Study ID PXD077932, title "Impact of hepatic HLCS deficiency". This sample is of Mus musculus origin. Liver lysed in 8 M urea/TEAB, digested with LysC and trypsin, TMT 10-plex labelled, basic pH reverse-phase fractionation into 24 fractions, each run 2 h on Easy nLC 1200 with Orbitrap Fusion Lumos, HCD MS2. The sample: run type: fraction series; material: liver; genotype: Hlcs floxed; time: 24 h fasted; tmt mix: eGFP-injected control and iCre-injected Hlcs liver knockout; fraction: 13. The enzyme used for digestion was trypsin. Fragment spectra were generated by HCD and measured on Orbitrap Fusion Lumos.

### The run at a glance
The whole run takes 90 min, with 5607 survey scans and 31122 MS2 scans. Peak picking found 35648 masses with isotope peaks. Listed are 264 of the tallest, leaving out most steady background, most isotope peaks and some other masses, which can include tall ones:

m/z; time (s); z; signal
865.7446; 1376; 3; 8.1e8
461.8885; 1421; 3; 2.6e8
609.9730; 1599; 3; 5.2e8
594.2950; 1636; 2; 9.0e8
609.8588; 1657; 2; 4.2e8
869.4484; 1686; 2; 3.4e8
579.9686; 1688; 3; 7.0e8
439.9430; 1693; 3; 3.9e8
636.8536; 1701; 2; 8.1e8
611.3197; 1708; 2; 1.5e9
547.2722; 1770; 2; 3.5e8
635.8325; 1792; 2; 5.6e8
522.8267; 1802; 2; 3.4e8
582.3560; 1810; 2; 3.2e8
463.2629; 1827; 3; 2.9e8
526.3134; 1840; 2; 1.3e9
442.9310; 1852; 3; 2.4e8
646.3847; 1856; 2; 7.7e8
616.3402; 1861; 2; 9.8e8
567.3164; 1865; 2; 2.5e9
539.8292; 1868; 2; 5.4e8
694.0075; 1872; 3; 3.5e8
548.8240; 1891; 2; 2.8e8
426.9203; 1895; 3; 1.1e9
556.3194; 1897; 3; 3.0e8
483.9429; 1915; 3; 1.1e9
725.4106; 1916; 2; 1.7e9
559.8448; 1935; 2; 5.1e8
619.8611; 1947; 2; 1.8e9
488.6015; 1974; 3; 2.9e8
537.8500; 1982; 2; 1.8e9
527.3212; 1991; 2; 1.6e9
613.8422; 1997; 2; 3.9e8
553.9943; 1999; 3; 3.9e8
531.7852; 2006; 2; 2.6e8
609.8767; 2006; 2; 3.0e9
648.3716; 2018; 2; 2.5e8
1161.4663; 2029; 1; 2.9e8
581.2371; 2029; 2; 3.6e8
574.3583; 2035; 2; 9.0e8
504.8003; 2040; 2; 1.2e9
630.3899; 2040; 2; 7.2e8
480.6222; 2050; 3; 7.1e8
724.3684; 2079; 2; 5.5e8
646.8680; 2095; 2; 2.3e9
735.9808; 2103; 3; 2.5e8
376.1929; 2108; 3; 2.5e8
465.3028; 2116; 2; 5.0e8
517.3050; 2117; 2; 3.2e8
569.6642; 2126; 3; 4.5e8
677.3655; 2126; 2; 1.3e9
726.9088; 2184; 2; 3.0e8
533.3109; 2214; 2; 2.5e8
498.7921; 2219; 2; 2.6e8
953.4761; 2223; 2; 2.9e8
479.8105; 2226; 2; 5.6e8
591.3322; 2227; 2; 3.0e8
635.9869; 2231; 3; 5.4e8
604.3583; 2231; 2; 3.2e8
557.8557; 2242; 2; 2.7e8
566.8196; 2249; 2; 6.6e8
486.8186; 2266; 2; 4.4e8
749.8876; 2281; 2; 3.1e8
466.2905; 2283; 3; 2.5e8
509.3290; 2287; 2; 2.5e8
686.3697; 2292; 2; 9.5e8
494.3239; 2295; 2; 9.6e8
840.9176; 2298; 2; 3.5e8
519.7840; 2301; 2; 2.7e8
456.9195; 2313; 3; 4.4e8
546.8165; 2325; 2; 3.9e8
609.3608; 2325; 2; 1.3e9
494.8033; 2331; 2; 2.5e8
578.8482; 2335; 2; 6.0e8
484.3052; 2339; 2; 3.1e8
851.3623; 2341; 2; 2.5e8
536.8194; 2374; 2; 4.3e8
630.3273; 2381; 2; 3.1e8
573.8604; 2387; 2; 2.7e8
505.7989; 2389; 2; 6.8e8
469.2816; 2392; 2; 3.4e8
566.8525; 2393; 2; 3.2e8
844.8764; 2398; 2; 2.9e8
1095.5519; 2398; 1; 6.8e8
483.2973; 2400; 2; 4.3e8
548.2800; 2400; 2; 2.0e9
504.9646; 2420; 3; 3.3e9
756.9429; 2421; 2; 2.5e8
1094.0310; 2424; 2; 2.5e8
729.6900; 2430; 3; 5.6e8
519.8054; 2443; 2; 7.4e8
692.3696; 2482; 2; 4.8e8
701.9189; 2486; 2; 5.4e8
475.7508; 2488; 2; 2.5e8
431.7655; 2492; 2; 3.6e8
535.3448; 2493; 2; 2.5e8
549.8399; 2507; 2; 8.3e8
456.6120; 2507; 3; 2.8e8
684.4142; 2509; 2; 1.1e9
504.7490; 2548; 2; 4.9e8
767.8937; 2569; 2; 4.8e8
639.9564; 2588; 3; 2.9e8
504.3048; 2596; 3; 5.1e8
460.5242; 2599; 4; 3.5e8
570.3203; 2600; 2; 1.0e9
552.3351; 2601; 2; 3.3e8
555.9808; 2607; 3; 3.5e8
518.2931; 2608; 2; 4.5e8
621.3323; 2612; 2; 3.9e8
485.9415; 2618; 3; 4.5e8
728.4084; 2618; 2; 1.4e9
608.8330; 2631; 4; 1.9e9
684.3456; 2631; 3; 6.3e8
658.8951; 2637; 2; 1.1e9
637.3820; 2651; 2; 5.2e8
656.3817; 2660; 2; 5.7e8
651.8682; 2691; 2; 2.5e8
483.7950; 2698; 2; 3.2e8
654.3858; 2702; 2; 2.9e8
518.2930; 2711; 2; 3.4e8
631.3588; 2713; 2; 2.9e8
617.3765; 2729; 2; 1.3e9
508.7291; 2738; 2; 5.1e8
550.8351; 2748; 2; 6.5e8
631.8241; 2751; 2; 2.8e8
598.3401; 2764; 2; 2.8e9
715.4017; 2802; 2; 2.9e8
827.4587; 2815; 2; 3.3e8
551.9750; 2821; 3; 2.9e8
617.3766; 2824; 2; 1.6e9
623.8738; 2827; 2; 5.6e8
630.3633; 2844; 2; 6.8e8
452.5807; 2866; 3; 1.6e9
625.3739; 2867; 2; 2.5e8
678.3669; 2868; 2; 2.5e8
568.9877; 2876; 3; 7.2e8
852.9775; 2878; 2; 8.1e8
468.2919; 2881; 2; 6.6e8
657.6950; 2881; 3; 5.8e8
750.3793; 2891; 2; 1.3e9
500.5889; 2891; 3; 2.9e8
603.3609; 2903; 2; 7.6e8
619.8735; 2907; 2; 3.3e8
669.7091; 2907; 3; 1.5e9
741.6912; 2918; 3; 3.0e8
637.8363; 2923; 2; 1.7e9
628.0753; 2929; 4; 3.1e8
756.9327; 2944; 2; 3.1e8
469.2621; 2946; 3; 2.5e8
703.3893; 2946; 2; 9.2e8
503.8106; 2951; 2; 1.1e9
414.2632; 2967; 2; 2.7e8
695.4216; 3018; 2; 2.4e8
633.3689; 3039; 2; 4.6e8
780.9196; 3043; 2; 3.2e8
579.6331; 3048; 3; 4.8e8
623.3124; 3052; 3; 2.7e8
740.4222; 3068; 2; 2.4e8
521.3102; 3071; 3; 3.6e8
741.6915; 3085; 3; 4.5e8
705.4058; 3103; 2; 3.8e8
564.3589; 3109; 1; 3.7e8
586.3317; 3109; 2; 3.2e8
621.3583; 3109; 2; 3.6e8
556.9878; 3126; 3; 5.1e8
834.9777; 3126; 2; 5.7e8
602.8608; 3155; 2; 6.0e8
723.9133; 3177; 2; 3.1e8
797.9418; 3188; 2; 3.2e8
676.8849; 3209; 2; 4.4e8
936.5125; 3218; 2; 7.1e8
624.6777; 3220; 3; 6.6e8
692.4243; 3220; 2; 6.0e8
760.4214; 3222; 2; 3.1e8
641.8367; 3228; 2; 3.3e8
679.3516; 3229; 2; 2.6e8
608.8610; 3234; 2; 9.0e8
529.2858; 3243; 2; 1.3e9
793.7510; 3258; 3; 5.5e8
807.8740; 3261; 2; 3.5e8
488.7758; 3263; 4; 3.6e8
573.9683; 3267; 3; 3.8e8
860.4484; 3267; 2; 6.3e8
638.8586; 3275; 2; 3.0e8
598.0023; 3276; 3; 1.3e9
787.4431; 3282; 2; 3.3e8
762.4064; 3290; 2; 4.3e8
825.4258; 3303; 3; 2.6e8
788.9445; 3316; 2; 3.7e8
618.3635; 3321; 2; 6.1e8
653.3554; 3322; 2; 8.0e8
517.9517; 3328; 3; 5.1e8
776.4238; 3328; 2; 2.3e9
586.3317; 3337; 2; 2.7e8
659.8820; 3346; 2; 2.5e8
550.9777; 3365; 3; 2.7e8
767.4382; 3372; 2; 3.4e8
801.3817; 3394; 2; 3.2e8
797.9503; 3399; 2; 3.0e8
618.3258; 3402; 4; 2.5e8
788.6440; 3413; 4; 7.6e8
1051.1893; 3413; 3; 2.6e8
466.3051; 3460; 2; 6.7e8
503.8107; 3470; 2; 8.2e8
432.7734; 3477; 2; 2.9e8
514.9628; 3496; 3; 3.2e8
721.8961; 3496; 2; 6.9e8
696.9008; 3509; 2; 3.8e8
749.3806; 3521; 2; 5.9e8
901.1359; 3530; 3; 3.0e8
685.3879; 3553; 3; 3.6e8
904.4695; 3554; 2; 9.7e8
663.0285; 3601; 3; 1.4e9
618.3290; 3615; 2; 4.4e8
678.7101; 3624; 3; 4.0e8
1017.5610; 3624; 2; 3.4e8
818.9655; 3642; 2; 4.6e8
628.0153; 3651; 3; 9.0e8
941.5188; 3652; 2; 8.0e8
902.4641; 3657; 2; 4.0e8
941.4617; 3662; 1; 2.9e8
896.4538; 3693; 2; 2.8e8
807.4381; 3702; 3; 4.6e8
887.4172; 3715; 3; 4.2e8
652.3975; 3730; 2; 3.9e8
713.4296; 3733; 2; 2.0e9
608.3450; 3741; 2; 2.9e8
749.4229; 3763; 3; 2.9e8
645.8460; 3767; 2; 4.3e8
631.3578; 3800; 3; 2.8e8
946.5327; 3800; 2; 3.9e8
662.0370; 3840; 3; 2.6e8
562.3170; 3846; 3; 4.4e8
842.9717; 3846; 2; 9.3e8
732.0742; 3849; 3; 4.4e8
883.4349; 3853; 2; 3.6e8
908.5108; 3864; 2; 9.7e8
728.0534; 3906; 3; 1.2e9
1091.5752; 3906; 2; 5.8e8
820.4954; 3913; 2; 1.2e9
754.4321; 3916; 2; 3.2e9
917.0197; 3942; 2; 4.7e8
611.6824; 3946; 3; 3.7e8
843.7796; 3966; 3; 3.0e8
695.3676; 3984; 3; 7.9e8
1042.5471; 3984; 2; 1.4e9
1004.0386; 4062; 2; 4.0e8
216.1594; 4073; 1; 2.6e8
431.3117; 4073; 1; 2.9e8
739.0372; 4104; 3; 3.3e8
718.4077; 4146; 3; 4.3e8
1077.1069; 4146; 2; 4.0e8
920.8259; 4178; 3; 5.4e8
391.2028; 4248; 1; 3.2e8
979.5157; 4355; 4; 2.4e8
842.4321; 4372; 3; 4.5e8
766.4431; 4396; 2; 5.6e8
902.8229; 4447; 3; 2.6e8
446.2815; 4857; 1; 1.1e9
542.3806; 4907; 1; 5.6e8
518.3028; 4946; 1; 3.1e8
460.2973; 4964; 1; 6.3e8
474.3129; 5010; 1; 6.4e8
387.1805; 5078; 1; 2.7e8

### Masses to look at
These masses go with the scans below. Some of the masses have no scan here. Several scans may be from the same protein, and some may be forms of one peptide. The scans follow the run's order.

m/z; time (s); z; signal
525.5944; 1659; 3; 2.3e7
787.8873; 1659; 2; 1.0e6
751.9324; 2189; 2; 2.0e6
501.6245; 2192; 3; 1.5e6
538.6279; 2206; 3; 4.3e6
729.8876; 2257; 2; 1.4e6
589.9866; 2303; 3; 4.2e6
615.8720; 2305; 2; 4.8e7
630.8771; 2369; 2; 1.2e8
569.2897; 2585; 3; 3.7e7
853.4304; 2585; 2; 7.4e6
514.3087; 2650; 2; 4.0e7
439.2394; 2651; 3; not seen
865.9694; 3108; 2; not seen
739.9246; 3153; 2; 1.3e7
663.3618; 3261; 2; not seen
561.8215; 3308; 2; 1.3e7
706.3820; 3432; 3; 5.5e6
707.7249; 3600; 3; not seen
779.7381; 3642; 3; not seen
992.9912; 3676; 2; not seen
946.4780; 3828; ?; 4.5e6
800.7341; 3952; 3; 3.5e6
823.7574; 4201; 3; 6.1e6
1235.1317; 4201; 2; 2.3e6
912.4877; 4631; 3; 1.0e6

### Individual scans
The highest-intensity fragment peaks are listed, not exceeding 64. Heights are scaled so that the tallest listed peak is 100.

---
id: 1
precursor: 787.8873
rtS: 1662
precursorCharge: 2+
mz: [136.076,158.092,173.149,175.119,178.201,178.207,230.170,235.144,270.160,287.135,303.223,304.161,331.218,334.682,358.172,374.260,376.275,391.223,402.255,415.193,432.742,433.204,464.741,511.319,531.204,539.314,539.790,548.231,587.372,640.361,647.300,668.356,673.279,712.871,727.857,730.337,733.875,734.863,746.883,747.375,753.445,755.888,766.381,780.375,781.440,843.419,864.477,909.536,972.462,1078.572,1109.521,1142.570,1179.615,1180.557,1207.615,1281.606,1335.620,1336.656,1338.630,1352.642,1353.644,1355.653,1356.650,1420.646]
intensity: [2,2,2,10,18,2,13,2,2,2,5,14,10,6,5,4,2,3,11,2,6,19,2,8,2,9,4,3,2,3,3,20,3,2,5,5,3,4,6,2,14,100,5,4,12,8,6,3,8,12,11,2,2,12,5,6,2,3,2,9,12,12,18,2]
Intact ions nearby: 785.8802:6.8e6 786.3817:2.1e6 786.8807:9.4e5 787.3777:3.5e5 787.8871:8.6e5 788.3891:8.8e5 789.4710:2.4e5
Peptide matches:
* [+229.1629]-TAHEIM[+15.9949]VDEER (confidence 99%)
Matched peaks: y1 = 175.12, y2 = 304.16, y3 = 433.20, y4 = 548.23, y5 = 647.30, b1 = 331.22, b2 = 402.26, b3 = 539.31, b4 = 668.36, b5 = 781.44, b5 2+ = 391.22, b6 2+ = 464.74, b8 = 1142.57, y1-NH3 = 158.09, y2-NH3 = 287.14, y3-H2O = 415.19, y4-NH3 = 531.20, y6-CH4SO = 730.34, y7-CH4SO = 843.42, y8-CH4SO = 972.46, y9-CH4SO = 1109.52, y10-CH4SO = 1180.56, b6-CH4SO = 864.48, b8-CH4SO = 1078.57, b9-CH4SO = 1207.62, b10-CH4SO = 1336.66, a1 = 303.22, a2 = 374.26, a3 = 511.32, a4 = 640.36, a5 = 753.45, parent-CH4SO 2+ = 755.89, tag ion = 230.17

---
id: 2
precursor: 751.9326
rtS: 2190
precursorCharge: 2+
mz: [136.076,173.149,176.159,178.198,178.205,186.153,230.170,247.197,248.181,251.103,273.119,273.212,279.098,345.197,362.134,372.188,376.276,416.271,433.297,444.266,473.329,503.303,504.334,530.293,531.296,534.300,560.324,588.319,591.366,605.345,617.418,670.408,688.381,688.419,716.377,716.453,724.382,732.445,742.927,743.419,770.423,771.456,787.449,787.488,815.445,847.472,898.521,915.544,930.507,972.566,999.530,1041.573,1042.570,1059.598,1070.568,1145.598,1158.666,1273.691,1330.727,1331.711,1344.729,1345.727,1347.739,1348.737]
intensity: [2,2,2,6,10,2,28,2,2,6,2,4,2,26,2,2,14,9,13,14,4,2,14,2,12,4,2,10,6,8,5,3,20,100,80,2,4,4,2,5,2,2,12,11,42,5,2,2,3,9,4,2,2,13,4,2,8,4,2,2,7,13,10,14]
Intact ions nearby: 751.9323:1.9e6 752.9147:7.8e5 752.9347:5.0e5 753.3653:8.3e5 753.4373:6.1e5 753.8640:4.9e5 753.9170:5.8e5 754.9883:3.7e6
Peptide matches:
* [+229.1629]-DVSGQVPSAGK[+229.1629] (confidence 99%)
Matched peaks: y1 = 376.28, y2 = 433.30, y3 = 504.33, y4 = 591.37, y5 = 688.42, y6 = 787.49, y7 = 915.54, y8 = 972.57, y9 = 1059.60, y10 = 1158.67, b1 = 345.20, b2 = 444.27, b3 = 531.30, b4 = 588.32, b5 = 716.38, b6 = 815.45, b8 = 999.53, b9 = 1070.57, y5-H2O = 670.41, y7-NH3 = 898.52, y9-NH3 = 1042.57, a2 = 416.27, a3 = 503.30, a4 = 560.32, a5 = 688.38, a6 = 787.45, parent-H2O 2+ = 742.93, parent-NH3 2+ = 743.42, internal SGQ = 273.12, internal VSGQ = 372.19, tag ion = 230.17

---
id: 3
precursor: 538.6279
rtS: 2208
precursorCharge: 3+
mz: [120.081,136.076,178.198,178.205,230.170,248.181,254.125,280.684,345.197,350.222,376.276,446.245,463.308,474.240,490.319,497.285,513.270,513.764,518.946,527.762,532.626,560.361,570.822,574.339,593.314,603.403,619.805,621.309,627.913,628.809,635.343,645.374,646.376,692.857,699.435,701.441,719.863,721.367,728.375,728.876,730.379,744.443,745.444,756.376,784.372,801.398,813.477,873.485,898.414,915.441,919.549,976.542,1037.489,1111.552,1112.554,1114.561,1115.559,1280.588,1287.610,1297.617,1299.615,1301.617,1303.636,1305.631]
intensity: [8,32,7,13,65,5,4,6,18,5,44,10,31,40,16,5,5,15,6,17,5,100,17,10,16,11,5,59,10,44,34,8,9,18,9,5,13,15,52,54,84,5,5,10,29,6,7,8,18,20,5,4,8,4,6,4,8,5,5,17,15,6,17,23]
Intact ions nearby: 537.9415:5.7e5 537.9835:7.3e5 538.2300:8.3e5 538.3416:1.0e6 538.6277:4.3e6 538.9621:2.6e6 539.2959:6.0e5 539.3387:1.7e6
Peptide matches:
* [+229.1629]-DEFYNRPSK[+229.1629] (confidence 99%)
Matched peaks: y1 = 376.28, y2 = 463.31, y3 = 560.36, y3 2+ = 280.68, y6 2+ = 497.29, y7 2+ = 570.82, y8 2+ = 635.34, b1 = 345.20, b2 = 474.24, b3 = 621.31, b4 = 784.37, b5 = 898.41, b6 2+ = 527.76, b8 2+ = 619.81, y4-NH3 = 699.44, y4-NH3 2+ = 350.22, y5-NH3 = 813.48, y6-NH3 = 976.54, b6-NH3 = 1037.49, a2 = 446.25, a3 = 593.31, a4 = 756.38, parent-H2O 3+ = 532.63, immonium F = 120.08, immonium Y = 136.08, tag ion = 230.17

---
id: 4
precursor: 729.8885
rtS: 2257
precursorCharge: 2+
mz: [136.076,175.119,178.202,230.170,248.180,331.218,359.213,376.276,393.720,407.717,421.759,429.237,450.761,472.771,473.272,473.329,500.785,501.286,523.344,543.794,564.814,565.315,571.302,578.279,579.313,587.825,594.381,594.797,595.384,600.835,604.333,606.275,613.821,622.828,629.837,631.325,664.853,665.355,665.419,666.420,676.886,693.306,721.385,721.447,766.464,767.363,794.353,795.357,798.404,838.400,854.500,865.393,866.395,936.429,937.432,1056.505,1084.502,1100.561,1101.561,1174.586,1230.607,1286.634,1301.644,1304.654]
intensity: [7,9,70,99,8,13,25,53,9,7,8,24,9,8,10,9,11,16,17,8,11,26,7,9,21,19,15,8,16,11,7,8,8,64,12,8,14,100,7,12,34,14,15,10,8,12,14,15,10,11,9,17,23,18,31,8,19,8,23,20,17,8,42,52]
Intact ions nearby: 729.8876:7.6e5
Peptide matches:
* [+229.1629]-ESC[+57.0215]STAAFK[+229.1629] (confidence 99%)
Matched peaks: y1 = 376.28, y2 = 523.34, y3 = 594.38, y4 = 665.42, y5 = 766.46, y8 = 1100.56, b1 = 359.21, b3 = 606.28, b4 = 693.31, b5 = 794.35, b6 = 865.39, b7 = 936.43, a1 = 331.22, a3 = 578.28, tag ion = 230.17

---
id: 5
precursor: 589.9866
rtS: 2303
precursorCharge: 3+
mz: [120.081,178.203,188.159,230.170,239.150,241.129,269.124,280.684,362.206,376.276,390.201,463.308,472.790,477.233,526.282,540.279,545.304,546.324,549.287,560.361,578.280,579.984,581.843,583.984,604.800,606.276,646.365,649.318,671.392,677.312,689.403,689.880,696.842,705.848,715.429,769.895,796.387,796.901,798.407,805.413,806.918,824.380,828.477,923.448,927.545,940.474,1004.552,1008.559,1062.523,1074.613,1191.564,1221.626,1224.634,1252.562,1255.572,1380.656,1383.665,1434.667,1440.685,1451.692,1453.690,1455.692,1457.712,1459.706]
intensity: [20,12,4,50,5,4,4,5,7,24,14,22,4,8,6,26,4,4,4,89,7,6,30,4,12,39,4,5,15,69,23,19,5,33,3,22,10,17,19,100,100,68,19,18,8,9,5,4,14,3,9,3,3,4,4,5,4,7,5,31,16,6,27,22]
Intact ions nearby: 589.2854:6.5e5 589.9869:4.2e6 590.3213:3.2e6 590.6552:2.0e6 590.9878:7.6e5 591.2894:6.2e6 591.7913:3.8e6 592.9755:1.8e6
Peptide matches:
* [+229.1629]-C[+57.0215]SEAFVREPSK[+229.1629] (confidence 99%)
Matched peaks: y1 = 376.28, y2 = 463.31, y3 = 560.36, y3 2+ = 280.68, y4 = 689.40, y6 2+ = 472.79, y7 2+ = 546.32, y8 2+ = 581.84, y9 2+ = 646.37, y10 2+ = 689.88, b1 = 390.20, b2 = 477.23, b3 = 606.28, b4 = 677.31, b5 = 824.38, b6 = 923.45, b7 2+ = 540.28, b8 2+ = 604.80, b10 2+ = 696.84, y4-H2O = 671.39, y5-NH3 = 828.48, y6-NH3 = 927.55, y7-NH3 = 1074.61, b7-NH3 = 1062.52, b8-NH3 = 1191.56, a1 = 362.21, a3 = 578.28, a4 = 649.32, a5 = 796.39, parent-H2O 3+ = 583.98, immonium F = 120.08, tag ion = 230.17

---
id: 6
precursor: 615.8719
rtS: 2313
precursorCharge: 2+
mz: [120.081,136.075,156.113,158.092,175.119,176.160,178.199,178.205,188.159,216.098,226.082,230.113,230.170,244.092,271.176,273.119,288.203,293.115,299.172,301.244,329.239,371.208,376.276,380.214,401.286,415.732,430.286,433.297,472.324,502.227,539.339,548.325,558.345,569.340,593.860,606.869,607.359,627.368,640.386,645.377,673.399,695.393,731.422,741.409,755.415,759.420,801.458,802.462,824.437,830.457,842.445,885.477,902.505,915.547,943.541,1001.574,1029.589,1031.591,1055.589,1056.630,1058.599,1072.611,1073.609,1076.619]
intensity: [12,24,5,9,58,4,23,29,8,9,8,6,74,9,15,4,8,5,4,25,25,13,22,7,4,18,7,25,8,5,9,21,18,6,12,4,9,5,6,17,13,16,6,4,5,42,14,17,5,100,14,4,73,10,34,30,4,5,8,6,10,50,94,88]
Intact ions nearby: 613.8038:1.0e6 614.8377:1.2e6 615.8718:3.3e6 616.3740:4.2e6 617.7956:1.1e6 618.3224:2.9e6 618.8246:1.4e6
Peptide matches:
* [+229.1629]-VTQSNAILR (confidence 99%)
Matched peaks: y1 = 175.12, y2 = 288.20, y3 = 401.29, y4 = 472.32, y6 = 673.40, y7 = 801.46, y8 = 902.51, b1 = 329.24, b2 = 430.29, b3 = 558.35, b4 = 645.38, b5 = 759.42, b6 = 830.46, b7 = 943.54, b8 = 1056.63, y1-NH3 = 158.09, y2-NH3 = 271.18, y5-NH3 = 569.34, y8-NH3 = 885.48, b4-H2O = 627.37, b5-H2O = 741.41, a1 = 301.24, a5 = 731.42, a6 = 802.46, a7 = 915.55, parent-H2O 2+ = 606.87, parent-NH3 2+ = 607.36, internal QS = 216.10, internal TQ = 230.11, internal SNA = 273.12, internal NAI = 299.17, tag ion = 230.17

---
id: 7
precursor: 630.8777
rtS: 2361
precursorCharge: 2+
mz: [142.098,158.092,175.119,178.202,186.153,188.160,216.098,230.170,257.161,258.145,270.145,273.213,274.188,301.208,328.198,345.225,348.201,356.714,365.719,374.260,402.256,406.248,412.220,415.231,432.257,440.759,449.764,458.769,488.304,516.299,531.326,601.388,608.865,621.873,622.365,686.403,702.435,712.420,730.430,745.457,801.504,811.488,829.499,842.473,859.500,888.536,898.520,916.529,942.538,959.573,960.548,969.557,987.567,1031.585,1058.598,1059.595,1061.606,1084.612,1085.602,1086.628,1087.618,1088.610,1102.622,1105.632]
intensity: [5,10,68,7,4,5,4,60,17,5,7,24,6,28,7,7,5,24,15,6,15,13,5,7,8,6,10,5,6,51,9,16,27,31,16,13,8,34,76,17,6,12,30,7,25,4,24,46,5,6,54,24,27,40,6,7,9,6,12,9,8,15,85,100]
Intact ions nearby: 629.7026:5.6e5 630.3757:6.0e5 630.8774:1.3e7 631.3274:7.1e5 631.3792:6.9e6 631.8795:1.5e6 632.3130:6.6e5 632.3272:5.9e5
Peptide matches:
* [+229.1629]-ATNLTVSAVR (confidence 99%)
Matched peaks: y1 = 175.12, y2 = 274.19, y3 = 345.23, y4 = 432.26, y5 = 531.33, y7 = 745.46, y8 = 859.50, y9 = 960.55, b1 = 301.21, b2 = 402.26, b3 = 516.30, b5 = 730.43, b6 = 829.50, b7 = 916.53, b8 = 987.57, b9 = 1086.63, y1-NH3 = 158.09, y2-NH3 = 257.16, y3-NH3 = 328.20, y4-NH3 = 415.23, y8-NH3 = 842.47, y9-H2O = 942.54, b5-H2O = 712.42, b6-H2O = 811.49, b7-H2O = 898.52, b8-H2O = 969.56, a1 = 273.21, a2 = 374.26, a3 = 488.30, a5 = 702.44, a6 = 801.50, a7 = 888.54, a8 = 959.57, parent-H2O 2+ = 621.87, parent-NH3 2+ = 622.37, internal TN = 216.10, internal VSA = 258.15, tag ion = 230.17

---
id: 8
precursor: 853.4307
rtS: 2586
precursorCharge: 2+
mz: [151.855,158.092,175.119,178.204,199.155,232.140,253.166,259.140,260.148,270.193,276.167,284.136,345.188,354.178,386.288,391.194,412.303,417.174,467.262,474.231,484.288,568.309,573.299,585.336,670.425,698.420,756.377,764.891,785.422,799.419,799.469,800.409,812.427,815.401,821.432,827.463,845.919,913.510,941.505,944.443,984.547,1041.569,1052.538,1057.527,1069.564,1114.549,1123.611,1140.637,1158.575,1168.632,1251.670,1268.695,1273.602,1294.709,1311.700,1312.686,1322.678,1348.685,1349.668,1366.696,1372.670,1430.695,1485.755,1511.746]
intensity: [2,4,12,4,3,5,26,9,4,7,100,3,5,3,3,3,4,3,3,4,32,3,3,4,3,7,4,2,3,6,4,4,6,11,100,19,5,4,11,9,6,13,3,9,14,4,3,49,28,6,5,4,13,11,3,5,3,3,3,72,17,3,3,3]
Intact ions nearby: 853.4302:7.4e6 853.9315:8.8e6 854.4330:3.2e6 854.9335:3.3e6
Peptide matches:
* IRVDTLENQVM[+15.9949]DTR (confidence 99%)
Matched peaks: y1 = 175.12, y2 = 276.17, y3 = 391.19, b2 = 270.19, b4 = 484.29, b5 = 585.34, b6 = 698.42, b7 = 827.46, b8 = 941.51, b9 = 1069.56, b10 = 1168.63, b12 = 1430.70, y1-NH3 = 158.09, y2-NH3 = 259.14, y4-CH4SO = 474.23, y5-CH4SO = 573.30, y7-CH4SO = 815.40, y8-CH4SO = 944.44, y9-CH4SO = 1057.53, y10-CH4SO = 1158.58, y11-CH4SO = 1273.60, y12-CH4SO = 1372.67, b2-NH3 = 253.17, b4-NH3 = 467.26, b5-NH3 = 568.31, b9-NH3 = 1052.54, b11-CH4SO = 1251.67, b12-CH4SO = 1366.70, a6 = 670.43, a7 = 799.47, a8 = 913.51, a9 = 1041.57, a10 = 1140.64, parent-CH4SO 2+ = 821.43

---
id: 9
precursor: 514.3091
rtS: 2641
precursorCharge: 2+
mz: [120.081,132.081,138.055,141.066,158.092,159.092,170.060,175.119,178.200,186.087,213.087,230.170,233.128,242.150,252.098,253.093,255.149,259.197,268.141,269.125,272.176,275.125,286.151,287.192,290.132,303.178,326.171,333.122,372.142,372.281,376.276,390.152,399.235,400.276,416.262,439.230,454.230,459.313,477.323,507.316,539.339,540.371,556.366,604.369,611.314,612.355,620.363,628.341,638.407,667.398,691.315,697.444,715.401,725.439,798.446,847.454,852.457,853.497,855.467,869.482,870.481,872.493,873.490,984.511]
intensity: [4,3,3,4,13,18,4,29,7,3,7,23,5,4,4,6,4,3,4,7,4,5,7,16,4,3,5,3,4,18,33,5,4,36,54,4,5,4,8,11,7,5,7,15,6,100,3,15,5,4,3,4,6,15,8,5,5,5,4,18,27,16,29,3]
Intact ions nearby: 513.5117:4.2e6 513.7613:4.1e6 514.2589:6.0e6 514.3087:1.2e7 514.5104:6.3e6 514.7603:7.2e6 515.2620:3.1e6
Peptide matches:
* [+229.1629]-GLPDLQR (confidence 95%)
Matched peaks: y1 = 175.12, y2 = 303.18, y3 = 416.26, y5 = 628.34, b1 = 287.19, b2 = 400.28, b4 = 612.36, b5 = 725.44, b6 = 853.50, y1-NH3 = 158.09, y2-NH3 = 286.15, y3-NH3 = 399.24, y5-NH3 = 611.31, a1 = 259.20, a2 = 372.28, a5 = 697.44, internal PD = 213.09, internal LQ = 242.15, internal LPD = 326.17, internal PDLQ = 454.23, tag ion = 230.17

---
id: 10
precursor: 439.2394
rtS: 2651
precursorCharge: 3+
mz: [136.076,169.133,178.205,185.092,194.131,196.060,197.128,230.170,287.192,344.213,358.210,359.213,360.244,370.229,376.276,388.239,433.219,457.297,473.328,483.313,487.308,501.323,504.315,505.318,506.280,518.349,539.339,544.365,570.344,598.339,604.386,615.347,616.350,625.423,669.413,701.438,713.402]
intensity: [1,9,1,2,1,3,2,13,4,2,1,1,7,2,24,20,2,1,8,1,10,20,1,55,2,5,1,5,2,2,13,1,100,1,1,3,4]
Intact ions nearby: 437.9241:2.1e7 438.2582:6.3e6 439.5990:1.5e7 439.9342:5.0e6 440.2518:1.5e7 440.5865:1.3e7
Peptide matches:
* RFEIAC[+57.0215]YK[+229.1629] (confidence 40%)
Matched peaks: y1 = 376.28, y2 = 539.34, b3 = 433.22, immonium Y = 136.08, tag ion = 230.17

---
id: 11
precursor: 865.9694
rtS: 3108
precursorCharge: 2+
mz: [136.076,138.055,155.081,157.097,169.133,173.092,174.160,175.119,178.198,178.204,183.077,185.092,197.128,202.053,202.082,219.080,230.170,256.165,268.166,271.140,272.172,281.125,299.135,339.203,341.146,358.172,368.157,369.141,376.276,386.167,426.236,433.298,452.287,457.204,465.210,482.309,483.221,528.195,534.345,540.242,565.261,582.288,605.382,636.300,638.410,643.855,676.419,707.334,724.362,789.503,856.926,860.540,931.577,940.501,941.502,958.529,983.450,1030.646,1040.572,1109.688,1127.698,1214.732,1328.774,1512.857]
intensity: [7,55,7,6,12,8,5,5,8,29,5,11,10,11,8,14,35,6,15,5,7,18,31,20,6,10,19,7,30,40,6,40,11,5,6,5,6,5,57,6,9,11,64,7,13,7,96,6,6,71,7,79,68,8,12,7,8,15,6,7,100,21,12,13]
Peptide matches:
* AM[+15.9949]PSNSPVAALAATGK[+229.1629] (confidence 99%)
Matched peaks: y1 = 376.28, y2 = 433.30, y3 = 534.35, y4 = 605.38, y5 = 676.42, y6 = 789.50, y7 = 860.54, y8 = 931.58, y9 = 1030.65, y10 = 1127.70, y11 = 1214.73, y12 = 1328.77, y14 = 1512.86, b2 = 219.08, y10-H2O = 1109.69, b2-CH4SO = 155.08, b6-CH4SO = 540.24, internal PS-CO = 157.10, internal PV-CO = 169.13, internal AT = 173.09, internal PS = 185.09, internal PV = 197.13, internal SN = 202.08, internal AAL = 256.17, internal PVA = 268.17, internal PSN-H2O = 281.13, internal PSN = 299.14, internal PVAA = 339.20, internal PSNS = 386.17, internal PVAAL = 452.29, internal PSNSP = 483.22, internal PSNSPV = 582.29, tag ion = 230.17

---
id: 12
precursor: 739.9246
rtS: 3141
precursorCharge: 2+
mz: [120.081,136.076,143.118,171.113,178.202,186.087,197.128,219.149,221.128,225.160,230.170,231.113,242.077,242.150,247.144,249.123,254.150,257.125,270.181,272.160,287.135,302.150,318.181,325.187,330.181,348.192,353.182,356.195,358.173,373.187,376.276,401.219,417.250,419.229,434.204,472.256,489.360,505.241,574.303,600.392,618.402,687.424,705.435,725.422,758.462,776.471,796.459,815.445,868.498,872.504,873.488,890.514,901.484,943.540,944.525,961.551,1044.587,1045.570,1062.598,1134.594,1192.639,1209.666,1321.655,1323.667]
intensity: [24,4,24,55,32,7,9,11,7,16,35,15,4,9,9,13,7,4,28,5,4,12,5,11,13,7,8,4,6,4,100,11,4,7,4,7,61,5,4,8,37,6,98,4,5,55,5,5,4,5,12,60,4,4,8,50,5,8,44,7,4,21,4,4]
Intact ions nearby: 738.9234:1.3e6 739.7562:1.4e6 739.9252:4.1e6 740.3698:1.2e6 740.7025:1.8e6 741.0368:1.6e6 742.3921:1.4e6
Peptide matches:
* VAVFTANASEIK[+229.1629] (confidence 99%)
Matched peaks: y1 = 376.28, y2 = 489.36, y3 = 618.40, y4 = 705.44, y5 = 776.47, y6 = 890.51, y7 = 961.55, y8 = 1062.60, y9 = 1209.67, b2 = 171.11, b3 = 270.18, b4 = 417.25, y3-H2O = 600.39, y4-H2O = 687.42, y5-H2O = 758.46, y6-H2O = 872.50, y6-NH3 = 873.49, y7-H2O = 943.54, y7-NH3 = 944.53, y8-H2O = 1044.59, y8-NH3 = 1045.57, y9-NH3 = 1192.64, a2 = 143.12, internal AN = 186.09, internal VF-CO = 219.15, internal FT-CO = 221.13, internal FT-H2O = 231.11, internal VF = 247.14, internal FT = 249.12, internal ANA = 257.13, internal TAN = 287.14, internal AVF = 318.18, internal VFT-H2O = 330.18, internal VFT = 348.19, internal TANA = 358.17, internal AVFT = 419.23, internal FTAN = 434.20, immonium F = 120.08, tag ion = 230.17

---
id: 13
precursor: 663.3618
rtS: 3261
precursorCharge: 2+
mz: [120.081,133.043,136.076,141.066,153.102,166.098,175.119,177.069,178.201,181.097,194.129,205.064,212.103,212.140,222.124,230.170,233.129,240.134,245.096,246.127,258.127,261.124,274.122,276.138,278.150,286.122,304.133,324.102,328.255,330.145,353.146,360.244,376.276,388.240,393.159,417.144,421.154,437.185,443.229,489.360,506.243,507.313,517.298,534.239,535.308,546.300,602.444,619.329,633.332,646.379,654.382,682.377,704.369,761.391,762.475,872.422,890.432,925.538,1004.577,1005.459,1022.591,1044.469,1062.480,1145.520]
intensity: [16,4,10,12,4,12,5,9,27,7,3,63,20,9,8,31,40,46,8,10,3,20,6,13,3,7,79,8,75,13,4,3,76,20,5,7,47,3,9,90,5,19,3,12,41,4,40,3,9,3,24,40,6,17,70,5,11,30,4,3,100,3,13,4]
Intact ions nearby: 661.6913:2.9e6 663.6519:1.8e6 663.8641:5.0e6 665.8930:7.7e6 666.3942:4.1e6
Peptide matches:
* M[+15.9949]GVPYC[+57.0215]IIK[+229.1629] (confidence 99%)
Matched peaks: y1 = 376.28, y2 = 489.36, y3 = 602.44, y4 = 762.48, y5 = 925.54, y6 = 1022.59, b2 = 205.06, b3 = 304.13, b2-CH4SO = 141.07, b3-CH4SO = 240.13, b3-H2O = 286.12, a2 = 177.07, a3 = 276.14, internal PY-CO = 233.13, internal C[+57.0215]I-CO = 246.13, internal PY = 261.12, internal C[+57.0215]I = 274.12, internal YC[+57.0215] = 324.10, internal PYC[+57.0215] = 421.15, internal YC[+57.0215]I = 437.19, internal PYC[+57.0215]I = 534.24, immonium C(cam) = 133.04, immonium Y = 136.08, tag ion = 230.17

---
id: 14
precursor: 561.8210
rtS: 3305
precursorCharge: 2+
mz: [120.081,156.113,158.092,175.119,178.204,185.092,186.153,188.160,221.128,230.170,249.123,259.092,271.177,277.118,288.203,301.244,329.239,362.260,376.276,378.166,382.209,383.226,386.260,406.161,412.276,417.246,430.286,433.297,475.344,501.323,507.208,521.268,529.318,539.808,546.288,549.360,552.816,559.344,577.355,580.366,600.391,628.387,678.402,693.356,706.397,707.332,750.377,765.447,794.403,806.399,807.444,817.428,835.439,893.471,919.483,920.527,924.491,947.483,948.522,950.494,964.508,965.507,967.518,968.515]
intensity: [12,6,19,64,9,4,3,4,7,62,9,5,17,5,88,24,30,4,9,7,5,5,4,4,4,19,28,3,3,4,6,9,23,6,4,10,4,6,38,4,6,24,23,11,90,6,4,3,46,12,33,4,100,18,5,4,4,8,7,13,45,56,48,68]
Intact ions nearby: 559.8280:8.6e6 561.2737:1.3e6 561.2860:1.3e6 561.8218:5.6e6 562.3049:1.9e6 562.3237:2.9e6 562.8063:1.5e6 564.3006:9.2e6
Peptide matches:
* [+229.1629]-VTFEELR (confidence 99%)
Matched peaks: y1 = 175.12, y2 = 288.20, y3 = 417.25, y4 = 546.29, y5 = 693.36, y6 = 794.40, b1 = 329.24, b2 = 430.29, b3 = 577.36, b4 = 706.40, b5 = 835.44, b6 = 948.52, y1-NH3 = 158.09, y2-NH3 = 271.18, b2-H2O = 412.28, b3-H2O = 559.34, b5-H2O = 817.43, a1 = 301.24, a3 = 549.36, a4 = 678.40, a5 = 807.44, a6 = 920.53, parent-H2O 2+ = 552.82, internal TF-CO = 221.13, internal TF = 249.12, internal EE = 259.09, internal FE = 277.12, internal TFE = 378.17, internal FEE = 406.16, internal TFEE = 507.21, immonium F = 120.08, tag ion = 230.17

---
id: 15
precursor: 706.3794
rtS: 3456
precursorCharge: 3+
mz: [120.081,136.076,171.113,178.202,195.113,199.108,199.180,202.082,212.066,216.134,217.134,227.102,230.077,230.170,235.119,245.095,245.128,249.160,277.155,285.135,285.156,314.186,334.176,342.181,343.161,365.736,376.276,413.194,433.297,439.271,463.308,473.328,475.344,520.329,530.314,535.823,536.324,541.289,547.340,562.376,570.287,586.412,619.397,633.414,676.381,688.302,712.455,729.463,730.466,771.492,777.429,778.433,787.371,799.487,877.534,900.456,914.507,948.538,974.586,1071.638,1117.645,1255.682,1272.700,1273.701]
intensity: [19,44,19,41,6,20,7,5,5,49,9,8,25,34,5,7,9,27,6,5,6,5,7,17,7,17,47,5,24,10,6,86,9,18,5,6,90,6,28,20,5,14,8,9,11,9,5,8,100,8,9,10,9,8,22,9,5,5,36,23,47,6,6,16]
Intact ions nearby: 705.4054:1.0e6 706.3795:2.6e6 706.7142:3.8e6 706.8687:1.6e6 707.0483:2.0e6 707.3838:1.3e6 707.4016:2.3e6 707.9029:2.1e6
Peptide matches:
* LYGVQFHPEVGLTENGK[+229.1629] (confidence 99%)
Matched peaks: y1 = 376.28, y2 = 433.30, y3 = 547.34, y4 = 676.38, y5 = 777.43, y10 = 1272.70, b2 = 277.16, b3 = 334.18, y3-NH3 = 530.31, y10-NH3 = 1255.68, a2 = 249.16, internal GVQ = 285.16, internal QFH = 413.19, immonium F = 120.08, immonium Y = 136.08, tag ion = 230.17

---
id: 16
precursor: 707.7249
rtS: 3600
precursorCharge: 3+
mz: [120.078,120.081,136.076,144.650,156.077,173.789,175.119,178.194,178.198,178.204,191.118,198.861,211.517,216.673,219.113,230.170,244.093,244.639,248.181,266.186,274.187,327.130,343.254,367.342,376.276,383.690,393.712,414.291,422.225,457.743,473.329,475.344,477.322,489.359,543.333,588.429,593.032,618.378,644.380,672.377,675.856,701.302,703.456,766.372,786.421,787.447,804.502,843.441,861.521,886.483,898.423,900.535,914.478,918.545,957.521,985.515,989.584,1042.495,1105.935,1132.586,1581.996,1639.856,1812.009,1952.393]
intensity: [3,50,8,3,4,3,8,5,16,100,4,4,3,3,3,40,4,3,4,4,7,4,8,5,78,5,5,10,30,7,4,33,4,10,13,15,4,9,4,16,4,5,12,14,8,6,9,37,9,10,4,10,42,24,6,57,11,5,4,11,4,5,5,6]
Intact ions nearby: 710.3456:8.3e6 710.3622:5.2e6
Peptide matches:
* [+229.1629]-IAEENGAAFAGGTDLVK[+229.1629] (confidence 99%)
Matched peaks: y1 = 376.28, y2 = 475.34, y3 = 588.43, y4 = 703.46, y5 = 804.50, y6 = 861.52, y7 = 918.55, y8 = 989.58, b1 = 343.25, b2 = 414.29, b3 = 543.33, b4 = 672.38, b5 = 786.42, b6 = 843.44, b7 = 914.48, b8 = 985.52, b9 = 1132.59, y7-H2O = 900.54, a4 = 644.38, a7 = 886.48, a8 = 957.52, internal AF-CO = 191.12, internal AF = 219.11, internal EN = 244.09, immonium F = 120.08, tag ion = 230.17

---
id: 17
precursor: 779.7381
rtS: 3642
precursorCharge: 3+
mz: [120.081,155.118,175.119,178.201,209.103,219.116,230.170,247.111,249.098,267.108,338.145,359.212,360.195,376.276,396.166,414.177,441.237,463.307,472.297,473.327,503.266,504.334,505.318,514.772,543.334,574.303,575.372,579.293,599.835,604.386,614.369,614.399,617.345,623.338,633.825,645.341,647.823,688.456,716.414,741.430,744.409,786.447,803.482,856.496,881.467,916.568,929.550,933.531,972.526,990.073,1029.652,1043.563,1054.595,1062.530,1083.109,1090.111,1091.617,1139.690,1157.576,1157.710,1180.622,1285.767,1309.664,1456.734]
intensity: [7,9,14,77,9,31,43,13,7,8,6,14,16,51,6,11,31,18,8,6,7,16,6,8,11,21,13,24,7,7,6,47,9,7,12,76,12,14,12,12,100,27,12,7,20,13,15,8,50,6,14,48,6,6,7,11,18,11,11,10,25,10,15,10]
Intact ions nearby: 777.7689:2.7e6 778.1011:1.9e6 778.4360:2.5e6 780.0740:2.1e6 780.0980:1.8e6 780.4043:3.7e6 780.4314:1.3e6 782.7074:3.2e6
Peptide matches:
* [+229.1629]-DGTAAVHFEHAWGDGVAVLR (confidence 99%)
Matched peaks: y1 = 175.12, y6 = 614.40, y8 = 786.45, y9 = 972.53, y10 = 1043.56, y11 = 1180.62, y12 = 1309.66, y13 = 1456.73, b3 = 503.27, b4 = 574.30, b5 = 645.34, b6 = 744.41, b7 = 881.47, b7 2+ = 441.24, b8 2+ = 514.77, b9 = 1157.58, b9 2+ = 579.29, b10 2+ = 647.82, a5 = 617.35, a6 = 716.41, internal HA = 209.10, internal EH-H2O = 249.10, internal EH = 267.11, internal EHA = 338.15, internal HFE-H2O = 396.17, internal HFE = 414.18, immonium F = 120.08, tag ion = 230.17

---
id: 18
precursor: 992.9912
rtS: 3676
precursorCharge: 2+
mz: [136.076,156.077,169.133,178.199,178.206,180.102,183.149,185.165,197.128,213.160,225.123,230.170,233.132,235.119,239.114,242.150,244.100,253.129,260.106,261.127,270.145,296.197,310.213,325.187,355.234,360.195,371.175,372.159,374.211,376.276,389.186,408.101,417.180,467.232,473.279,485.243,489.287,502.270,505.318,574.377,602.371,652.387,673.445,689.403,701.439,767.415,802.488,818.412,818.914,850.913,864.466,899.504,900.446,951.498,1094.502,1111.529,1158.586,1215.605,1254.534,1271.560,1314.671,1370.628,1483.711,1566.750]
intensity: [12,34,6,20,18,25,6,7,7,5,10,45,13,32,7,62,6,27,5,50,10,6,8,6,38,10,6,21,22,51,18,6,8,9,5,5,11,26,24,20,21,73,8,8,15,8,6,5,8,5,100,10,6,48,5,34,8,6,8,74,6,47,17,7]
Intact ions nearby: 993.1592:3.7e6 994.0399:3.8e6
Peptide matches:
* IQLM[+15.9949]IVC[+57.0215]C[+57.0215]SPDFEK[+229.1629] (confidence 99%)
Matched peaks: y1 = 376.28, y2 = 505.32, y3 = 652.39, y4 = 767.42, y5 = 864.47, y6 = 951.50, y7 = 1111.53, y8 = 1271.56, y9 = 1370.63, y10 = 1483.71, b2 = 242.15, b3 = 355.23, b4 = 502.27, y7-NH3 = 1094.50, y8-NH3 = 1254.53, y11-CH4SO = 1566.75, b2-NH3 = 225.12, b4-NH3 = 485.24, internal IV-CO = 185.17, internal IV = 213.16, internal LM[+15.9949]-CO = 233.13, internal VC[+57.0215] = 260.11, internal LM[+15.9949] = 261.13, internal M[+15.9949]IV = 360.20, internal LM[+15.9949]I = 374.21, internal QLM[+15.9949] = 389.19, internal C[+57.0215]C[+57.0215]S = 408.10, internal LM[+15.9949]IV = 473.28, tag ion = 230.17

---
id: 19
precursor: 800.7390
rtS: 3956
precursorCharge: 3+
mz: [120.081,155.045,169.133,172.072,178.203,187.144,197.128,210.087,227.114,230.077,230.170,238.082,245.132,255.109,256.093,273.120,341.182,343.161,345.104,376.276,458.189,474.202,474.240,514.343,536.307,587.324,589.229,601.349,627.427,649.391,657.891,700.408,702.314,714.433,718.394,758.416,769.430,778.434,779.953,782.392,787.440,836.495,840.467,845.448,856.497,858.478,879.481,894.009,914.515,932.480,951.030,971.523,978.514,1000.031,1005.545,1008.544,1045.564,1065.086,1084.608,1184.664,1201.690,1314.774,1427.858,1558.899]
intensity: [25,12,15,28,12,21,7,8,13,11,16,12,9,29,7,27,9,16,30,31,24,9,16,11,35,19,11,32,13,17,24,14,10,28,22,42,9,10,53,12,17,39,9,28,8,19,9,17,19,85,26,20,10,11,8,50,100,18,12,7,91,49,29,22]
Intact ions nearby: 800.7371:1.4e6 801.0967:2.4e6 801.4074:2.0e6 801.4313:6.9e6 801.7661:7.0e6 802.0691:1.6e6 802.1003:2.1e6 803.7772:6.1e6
Peptide matches:
* [+229.1629]-EDLISAFGTDDQTEIC[+57.0215]K[+229.1629] (confidence 99%)
Matched peaks: y1 = 376.28, y2 = 536.31, y3 = 649.39, y4 = 778.43, y5 = 879.48, b2 = 474.24, b3 = 587.32, b4 = 700.41, b5 = 787.44, b6 = 858.48, b7 = 1005.55, b5-H2O = 769.43, b6-H2O = 840.47, immonium F = 120.08, tag ion = 230.17

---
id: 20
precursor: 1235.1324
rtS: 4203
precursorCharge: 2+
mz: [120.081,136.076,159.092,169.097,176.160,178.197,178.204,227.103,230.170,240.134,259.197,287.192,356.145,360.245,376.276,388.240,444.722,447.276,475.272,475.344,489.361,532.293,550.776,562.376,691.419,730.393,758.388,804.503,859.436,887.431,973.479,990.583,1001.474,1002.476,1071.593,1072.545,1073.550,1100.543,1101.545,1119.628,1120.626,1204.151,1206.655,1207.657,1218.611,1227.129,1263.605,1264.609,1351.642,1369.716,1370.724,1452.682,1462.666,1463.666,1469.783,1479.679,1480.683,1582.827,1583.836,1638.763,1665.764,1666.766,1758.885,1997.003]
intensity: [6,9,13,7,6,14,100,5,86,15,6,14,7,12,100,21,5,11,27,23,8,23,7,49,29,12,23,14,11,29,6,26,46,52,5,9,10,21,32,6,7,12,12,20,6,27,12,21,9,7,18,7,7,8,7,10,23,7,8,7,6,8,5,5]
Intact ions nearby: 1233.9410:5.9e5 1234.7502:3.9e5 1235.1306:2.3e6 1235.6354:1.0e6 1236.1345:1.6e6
Peptide matches:
* [+229.1629]-GTSGPEENVYSEWLESVK[+229.1629] (confidence 99%)
Matched peaks: y1 = 376.28, y2 = 475.34, y3 = 562.38, y4 = 691.42, y5 = 804.50, y6 = 990.58, y7 = 1119.63, y8 = 1206.66, y9 = 1369.72, y11 = 1582.83, b1 = 287.19, b2 = 388.24, b3 = 475.27, b4 = 532.29, b6 = 758.39, b7 = 887.43, b8 = 1001.47, b9 = 1100.54, b10 = 1263.61, b12 = 1479.68, b13 = 1665.76, b12-NH3 = 1462.67, a1 = 259.20, a2 = 360.25, a3 = 447.28, a6 = 730.39, a7 = 859.44, a8 = 973.48, a9 = 1072.55, internal PE = 227.10, internal PEE = 356.15, immonium Y = 136.08, immonium W = 159.09, tag ion = 230.17, b8 isotope = 1002.48, a9 isotope = 1073.55, y7 isotope = 1120.63, b12-NH3 isotope = 1463.67, y11 isotope = 1583.84, b13 isotope = 1666.77

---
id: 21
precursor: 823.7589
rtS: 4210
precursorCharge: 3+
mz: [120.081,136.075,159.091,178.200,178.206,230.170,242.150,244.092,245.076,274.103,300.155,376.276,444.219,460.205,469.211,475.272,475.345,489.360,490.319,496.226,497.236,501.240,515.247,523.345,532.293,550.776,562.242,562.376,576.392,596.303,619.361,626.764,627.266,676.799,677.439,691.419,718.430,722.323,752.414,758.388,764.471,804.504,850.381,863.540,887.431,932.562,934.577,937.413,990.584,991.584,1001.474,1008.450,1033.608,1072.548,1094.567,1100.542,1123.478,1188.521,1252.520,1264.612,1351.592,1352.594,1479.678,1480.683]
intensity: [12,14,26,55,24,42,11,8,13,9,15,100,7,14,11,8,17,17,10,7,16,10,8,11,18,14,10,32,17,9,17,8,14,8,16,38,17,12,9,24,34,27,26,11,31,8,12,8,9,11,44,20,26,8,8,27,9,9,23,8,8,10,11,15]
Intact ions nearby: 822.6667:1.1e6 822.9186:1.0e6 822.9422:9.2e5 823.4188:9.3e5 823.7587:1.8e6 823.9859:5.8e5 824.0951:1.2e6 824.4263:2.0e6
Same neutral mass as scan 20, at another charge and at about the same time. Recurring here: that scan's b9, b12, y1, y2, y3, y4, y5 and y6.
Peptide matches:
* [+229.1629]-GTSGPEENVYSEWLESVK[+229.1629] (confidence 99%)
Matched peaks: y1 = 376.28, y2 = 475.35, y3 = 562.38, y4 = 691.42, y5 = 804.50, y6 = 990.58, b3 = 475.27, b4 = 532.29, b6 = 758.39, b7 = 887.43, b8 = 1001.47, b9 = 1100.54, b12 = 1479.68, a9 = 1072.55, immonium Y = 136.08, immonium W = 159.09, tag ion = 230.17, y6 isotope = 991.58, b12 isotope = 1480.68

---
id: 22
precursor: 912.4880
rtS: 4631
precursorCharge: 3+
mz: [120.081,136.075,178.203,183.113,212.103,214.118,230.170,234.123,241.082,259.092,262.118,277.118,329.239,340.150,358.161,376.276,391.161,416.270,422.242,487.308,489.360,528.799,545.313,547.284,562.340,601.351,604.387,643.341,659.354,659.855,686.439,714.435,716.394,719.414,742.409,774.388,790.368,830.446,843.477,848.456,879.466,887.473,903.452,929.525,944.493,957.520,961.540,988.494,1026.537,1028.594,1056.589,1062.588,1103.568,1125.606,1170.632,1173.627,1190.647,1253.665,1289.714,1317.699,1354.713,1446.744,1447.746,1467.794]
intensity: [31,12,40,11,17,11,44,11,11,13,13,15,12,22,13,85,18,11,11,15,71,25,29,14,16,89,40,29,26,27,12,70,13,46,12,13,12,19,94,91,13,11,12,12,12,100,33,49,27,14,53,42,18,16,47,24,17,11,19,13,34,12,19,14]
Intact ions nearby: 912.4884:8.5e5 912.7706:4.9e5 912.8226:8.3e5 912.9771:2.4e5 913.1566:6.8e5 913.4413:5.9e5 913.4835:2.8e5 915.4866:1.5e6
Peptide matches:
* [+229.1629]-VSANLENVNFEVQTIEDDLK[+229.1629] (confidence 99%)
Matched peaks: y1 = 376.28, y2 = 489.36, y3 = 604.39, y4 = 719.41, y5 = 848.46, y6 = 961.54, y7 = 1062.59, y8 = 1190.65, y9 = 1289.71, b1 = 329.24, b2 = 416.27, b3 = 487.31, b4 = 601.35, b5 = 714.44, b6 = 843.48, b7 = 957.52, b8 = 1056.59, b9 = 1170.63, b10 = 1317.70, b11 = 1446.74, y5-H2O = 830.45, y8-NH3 = 1173.63, a5 = 686.44, a7 = 929.53, a8 = 1028.59, internal NV = 214.12, internal NF-CO = 234.12, internal NF = 262.12, internal FE = 277.12, internal IED-H2O = 340.15, internal IED = 358.16, internal NFE = 391.16, immonium F = 120.08, tag ion = 230.17, b11 isotope = 1447.75

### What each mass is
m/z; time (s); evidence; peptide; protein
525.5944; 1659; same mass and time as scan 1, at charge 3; [+229.1629]-TAHEIM[+15.9949]VDEER; Mrpl1
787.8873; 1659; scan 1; [+229.1629]-TAHEIM[+15.9949]VDEER; Mrpl1
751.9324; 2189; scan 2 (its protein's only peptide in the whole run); [+229.1629]-DVSGQVPSAGK[+229.1629]; Clcc1 (rests on one peptide)
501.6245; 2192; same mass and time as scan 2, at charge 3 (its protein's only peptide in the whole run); [+229.1629]-DVSGQVPSAGK[+229.1629]; Clcc1 (rests on one peptide)
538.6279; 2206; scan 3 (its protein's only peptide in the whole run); [+229.1629]-DEFYNRPSK[+229.1629]; Tango2 (rests on one peptide)
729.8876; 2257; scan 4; [+229.1629]-ESC[+57.0215]STAAFK[+229.1629]; Cpt2
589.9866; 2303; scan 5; [+229.1629]-C[+57.0215]SEAFVREPSK[+229.1629]; Cpt2
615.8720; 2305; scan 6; [+229.1629]-VTQSNAILR; Gstm3 (or a close relative)
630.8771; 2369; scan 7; [+229.1629]-ATNLTVSAVR; Cpt2
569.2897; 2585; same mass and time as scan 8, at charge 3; IRVDTLENQVM[+15.9949]DTR; Gstm3
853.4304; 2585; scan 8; IRVDTLENQVM[+15.9949]DTR; Gstm3
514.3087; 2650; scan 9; [+229.1629]-GLPDLQR; Aacs
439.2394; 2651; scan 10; RFEIAC[+57.0215]YK[+229.1629] (only a guess); Sbds, if the peptide is right
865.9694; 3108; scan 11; AM[+15.9949]PSNSPVAALAATGK[+229.1629]; Vapb
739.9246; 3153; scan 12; VAVFTANASEIK[+229.1629]; Mrpl1
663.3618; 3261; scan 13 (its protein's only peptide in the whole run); M[+15.9949]GVPYC[+57.0215]IIK[+229.1629]; Rpl7a (rests on one peptide)
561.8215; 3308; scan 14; [+229.1629]-VTFEELR; Aacs
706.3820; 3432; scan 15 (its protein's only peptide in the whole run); LYGVQFHPEVGLTENGK[+229.1629]; Gmps (rests on one peptide)
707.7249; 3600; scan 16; [+229.1629]-IAEENGAAFAGGTDLVK[+229.1629]; Mrpl1
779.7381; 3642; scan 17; [+229.1629]-DGTAAVHFEHAWGDGVAVLR; Cpt2
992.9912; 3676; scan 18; IQLM[+15.9949]IVC[+57.0215]C[+57.0215]SPDFEK[+229.1629]; Gstm3
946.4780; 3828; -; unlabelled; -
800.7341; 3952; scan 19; [+229.1629]-EDLISAFGTDDQTEIC[+57.0215]K[+229.1629]; Sbds
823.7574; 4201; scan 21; [+229.1629]-GTSGPEENVYSEWLESVK[+229.1629]; C6
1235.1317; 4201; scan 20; [+229.1629]-GTSGPEENVYSEWLESVK[+229.1629]; C6
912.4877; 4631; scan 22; [+229.1629]-VSANLENVNFEVQTIEDDLK[+229.1629]; C6

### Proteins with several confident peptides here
- Scans 1, 12 and 16: 3 peptides of Large ribosomal subunit protein uL1m (Mrpl1, Q99N96). These scans cover residues 162-190 and 244-254 of its 336 residues.
- Scans 4, 5, 7 and 17: 4 peptides of Carnitine O-palmitoyltransferase 2, mitochondrial (Cpt2, P52825). These scans cover residues 152-161, 363-382, 487-495 and 512-522 of its 658 residues.
- Scans 6, 8 and 18: 3 peptides of Glutathione S-transferase Mu 3 (Gstm3, P19639). These scans cover residues 70-78 and 95-122 of its 218 residues. 1 of the peptides could also come from a close relative.
- Scans 9 and 14: 2 peptides of Acetoacetyl-CoA synthetase (Aacs, Q9D2R0). These scans cover residues 129-135 and 229-235 of its 672 residues.
- Scans 20, 21 and 22: 2 peptides of Complement component C6 (C6, E9Q6D8). These scans cover residues 232-251 and 460-477 of its 934 residues.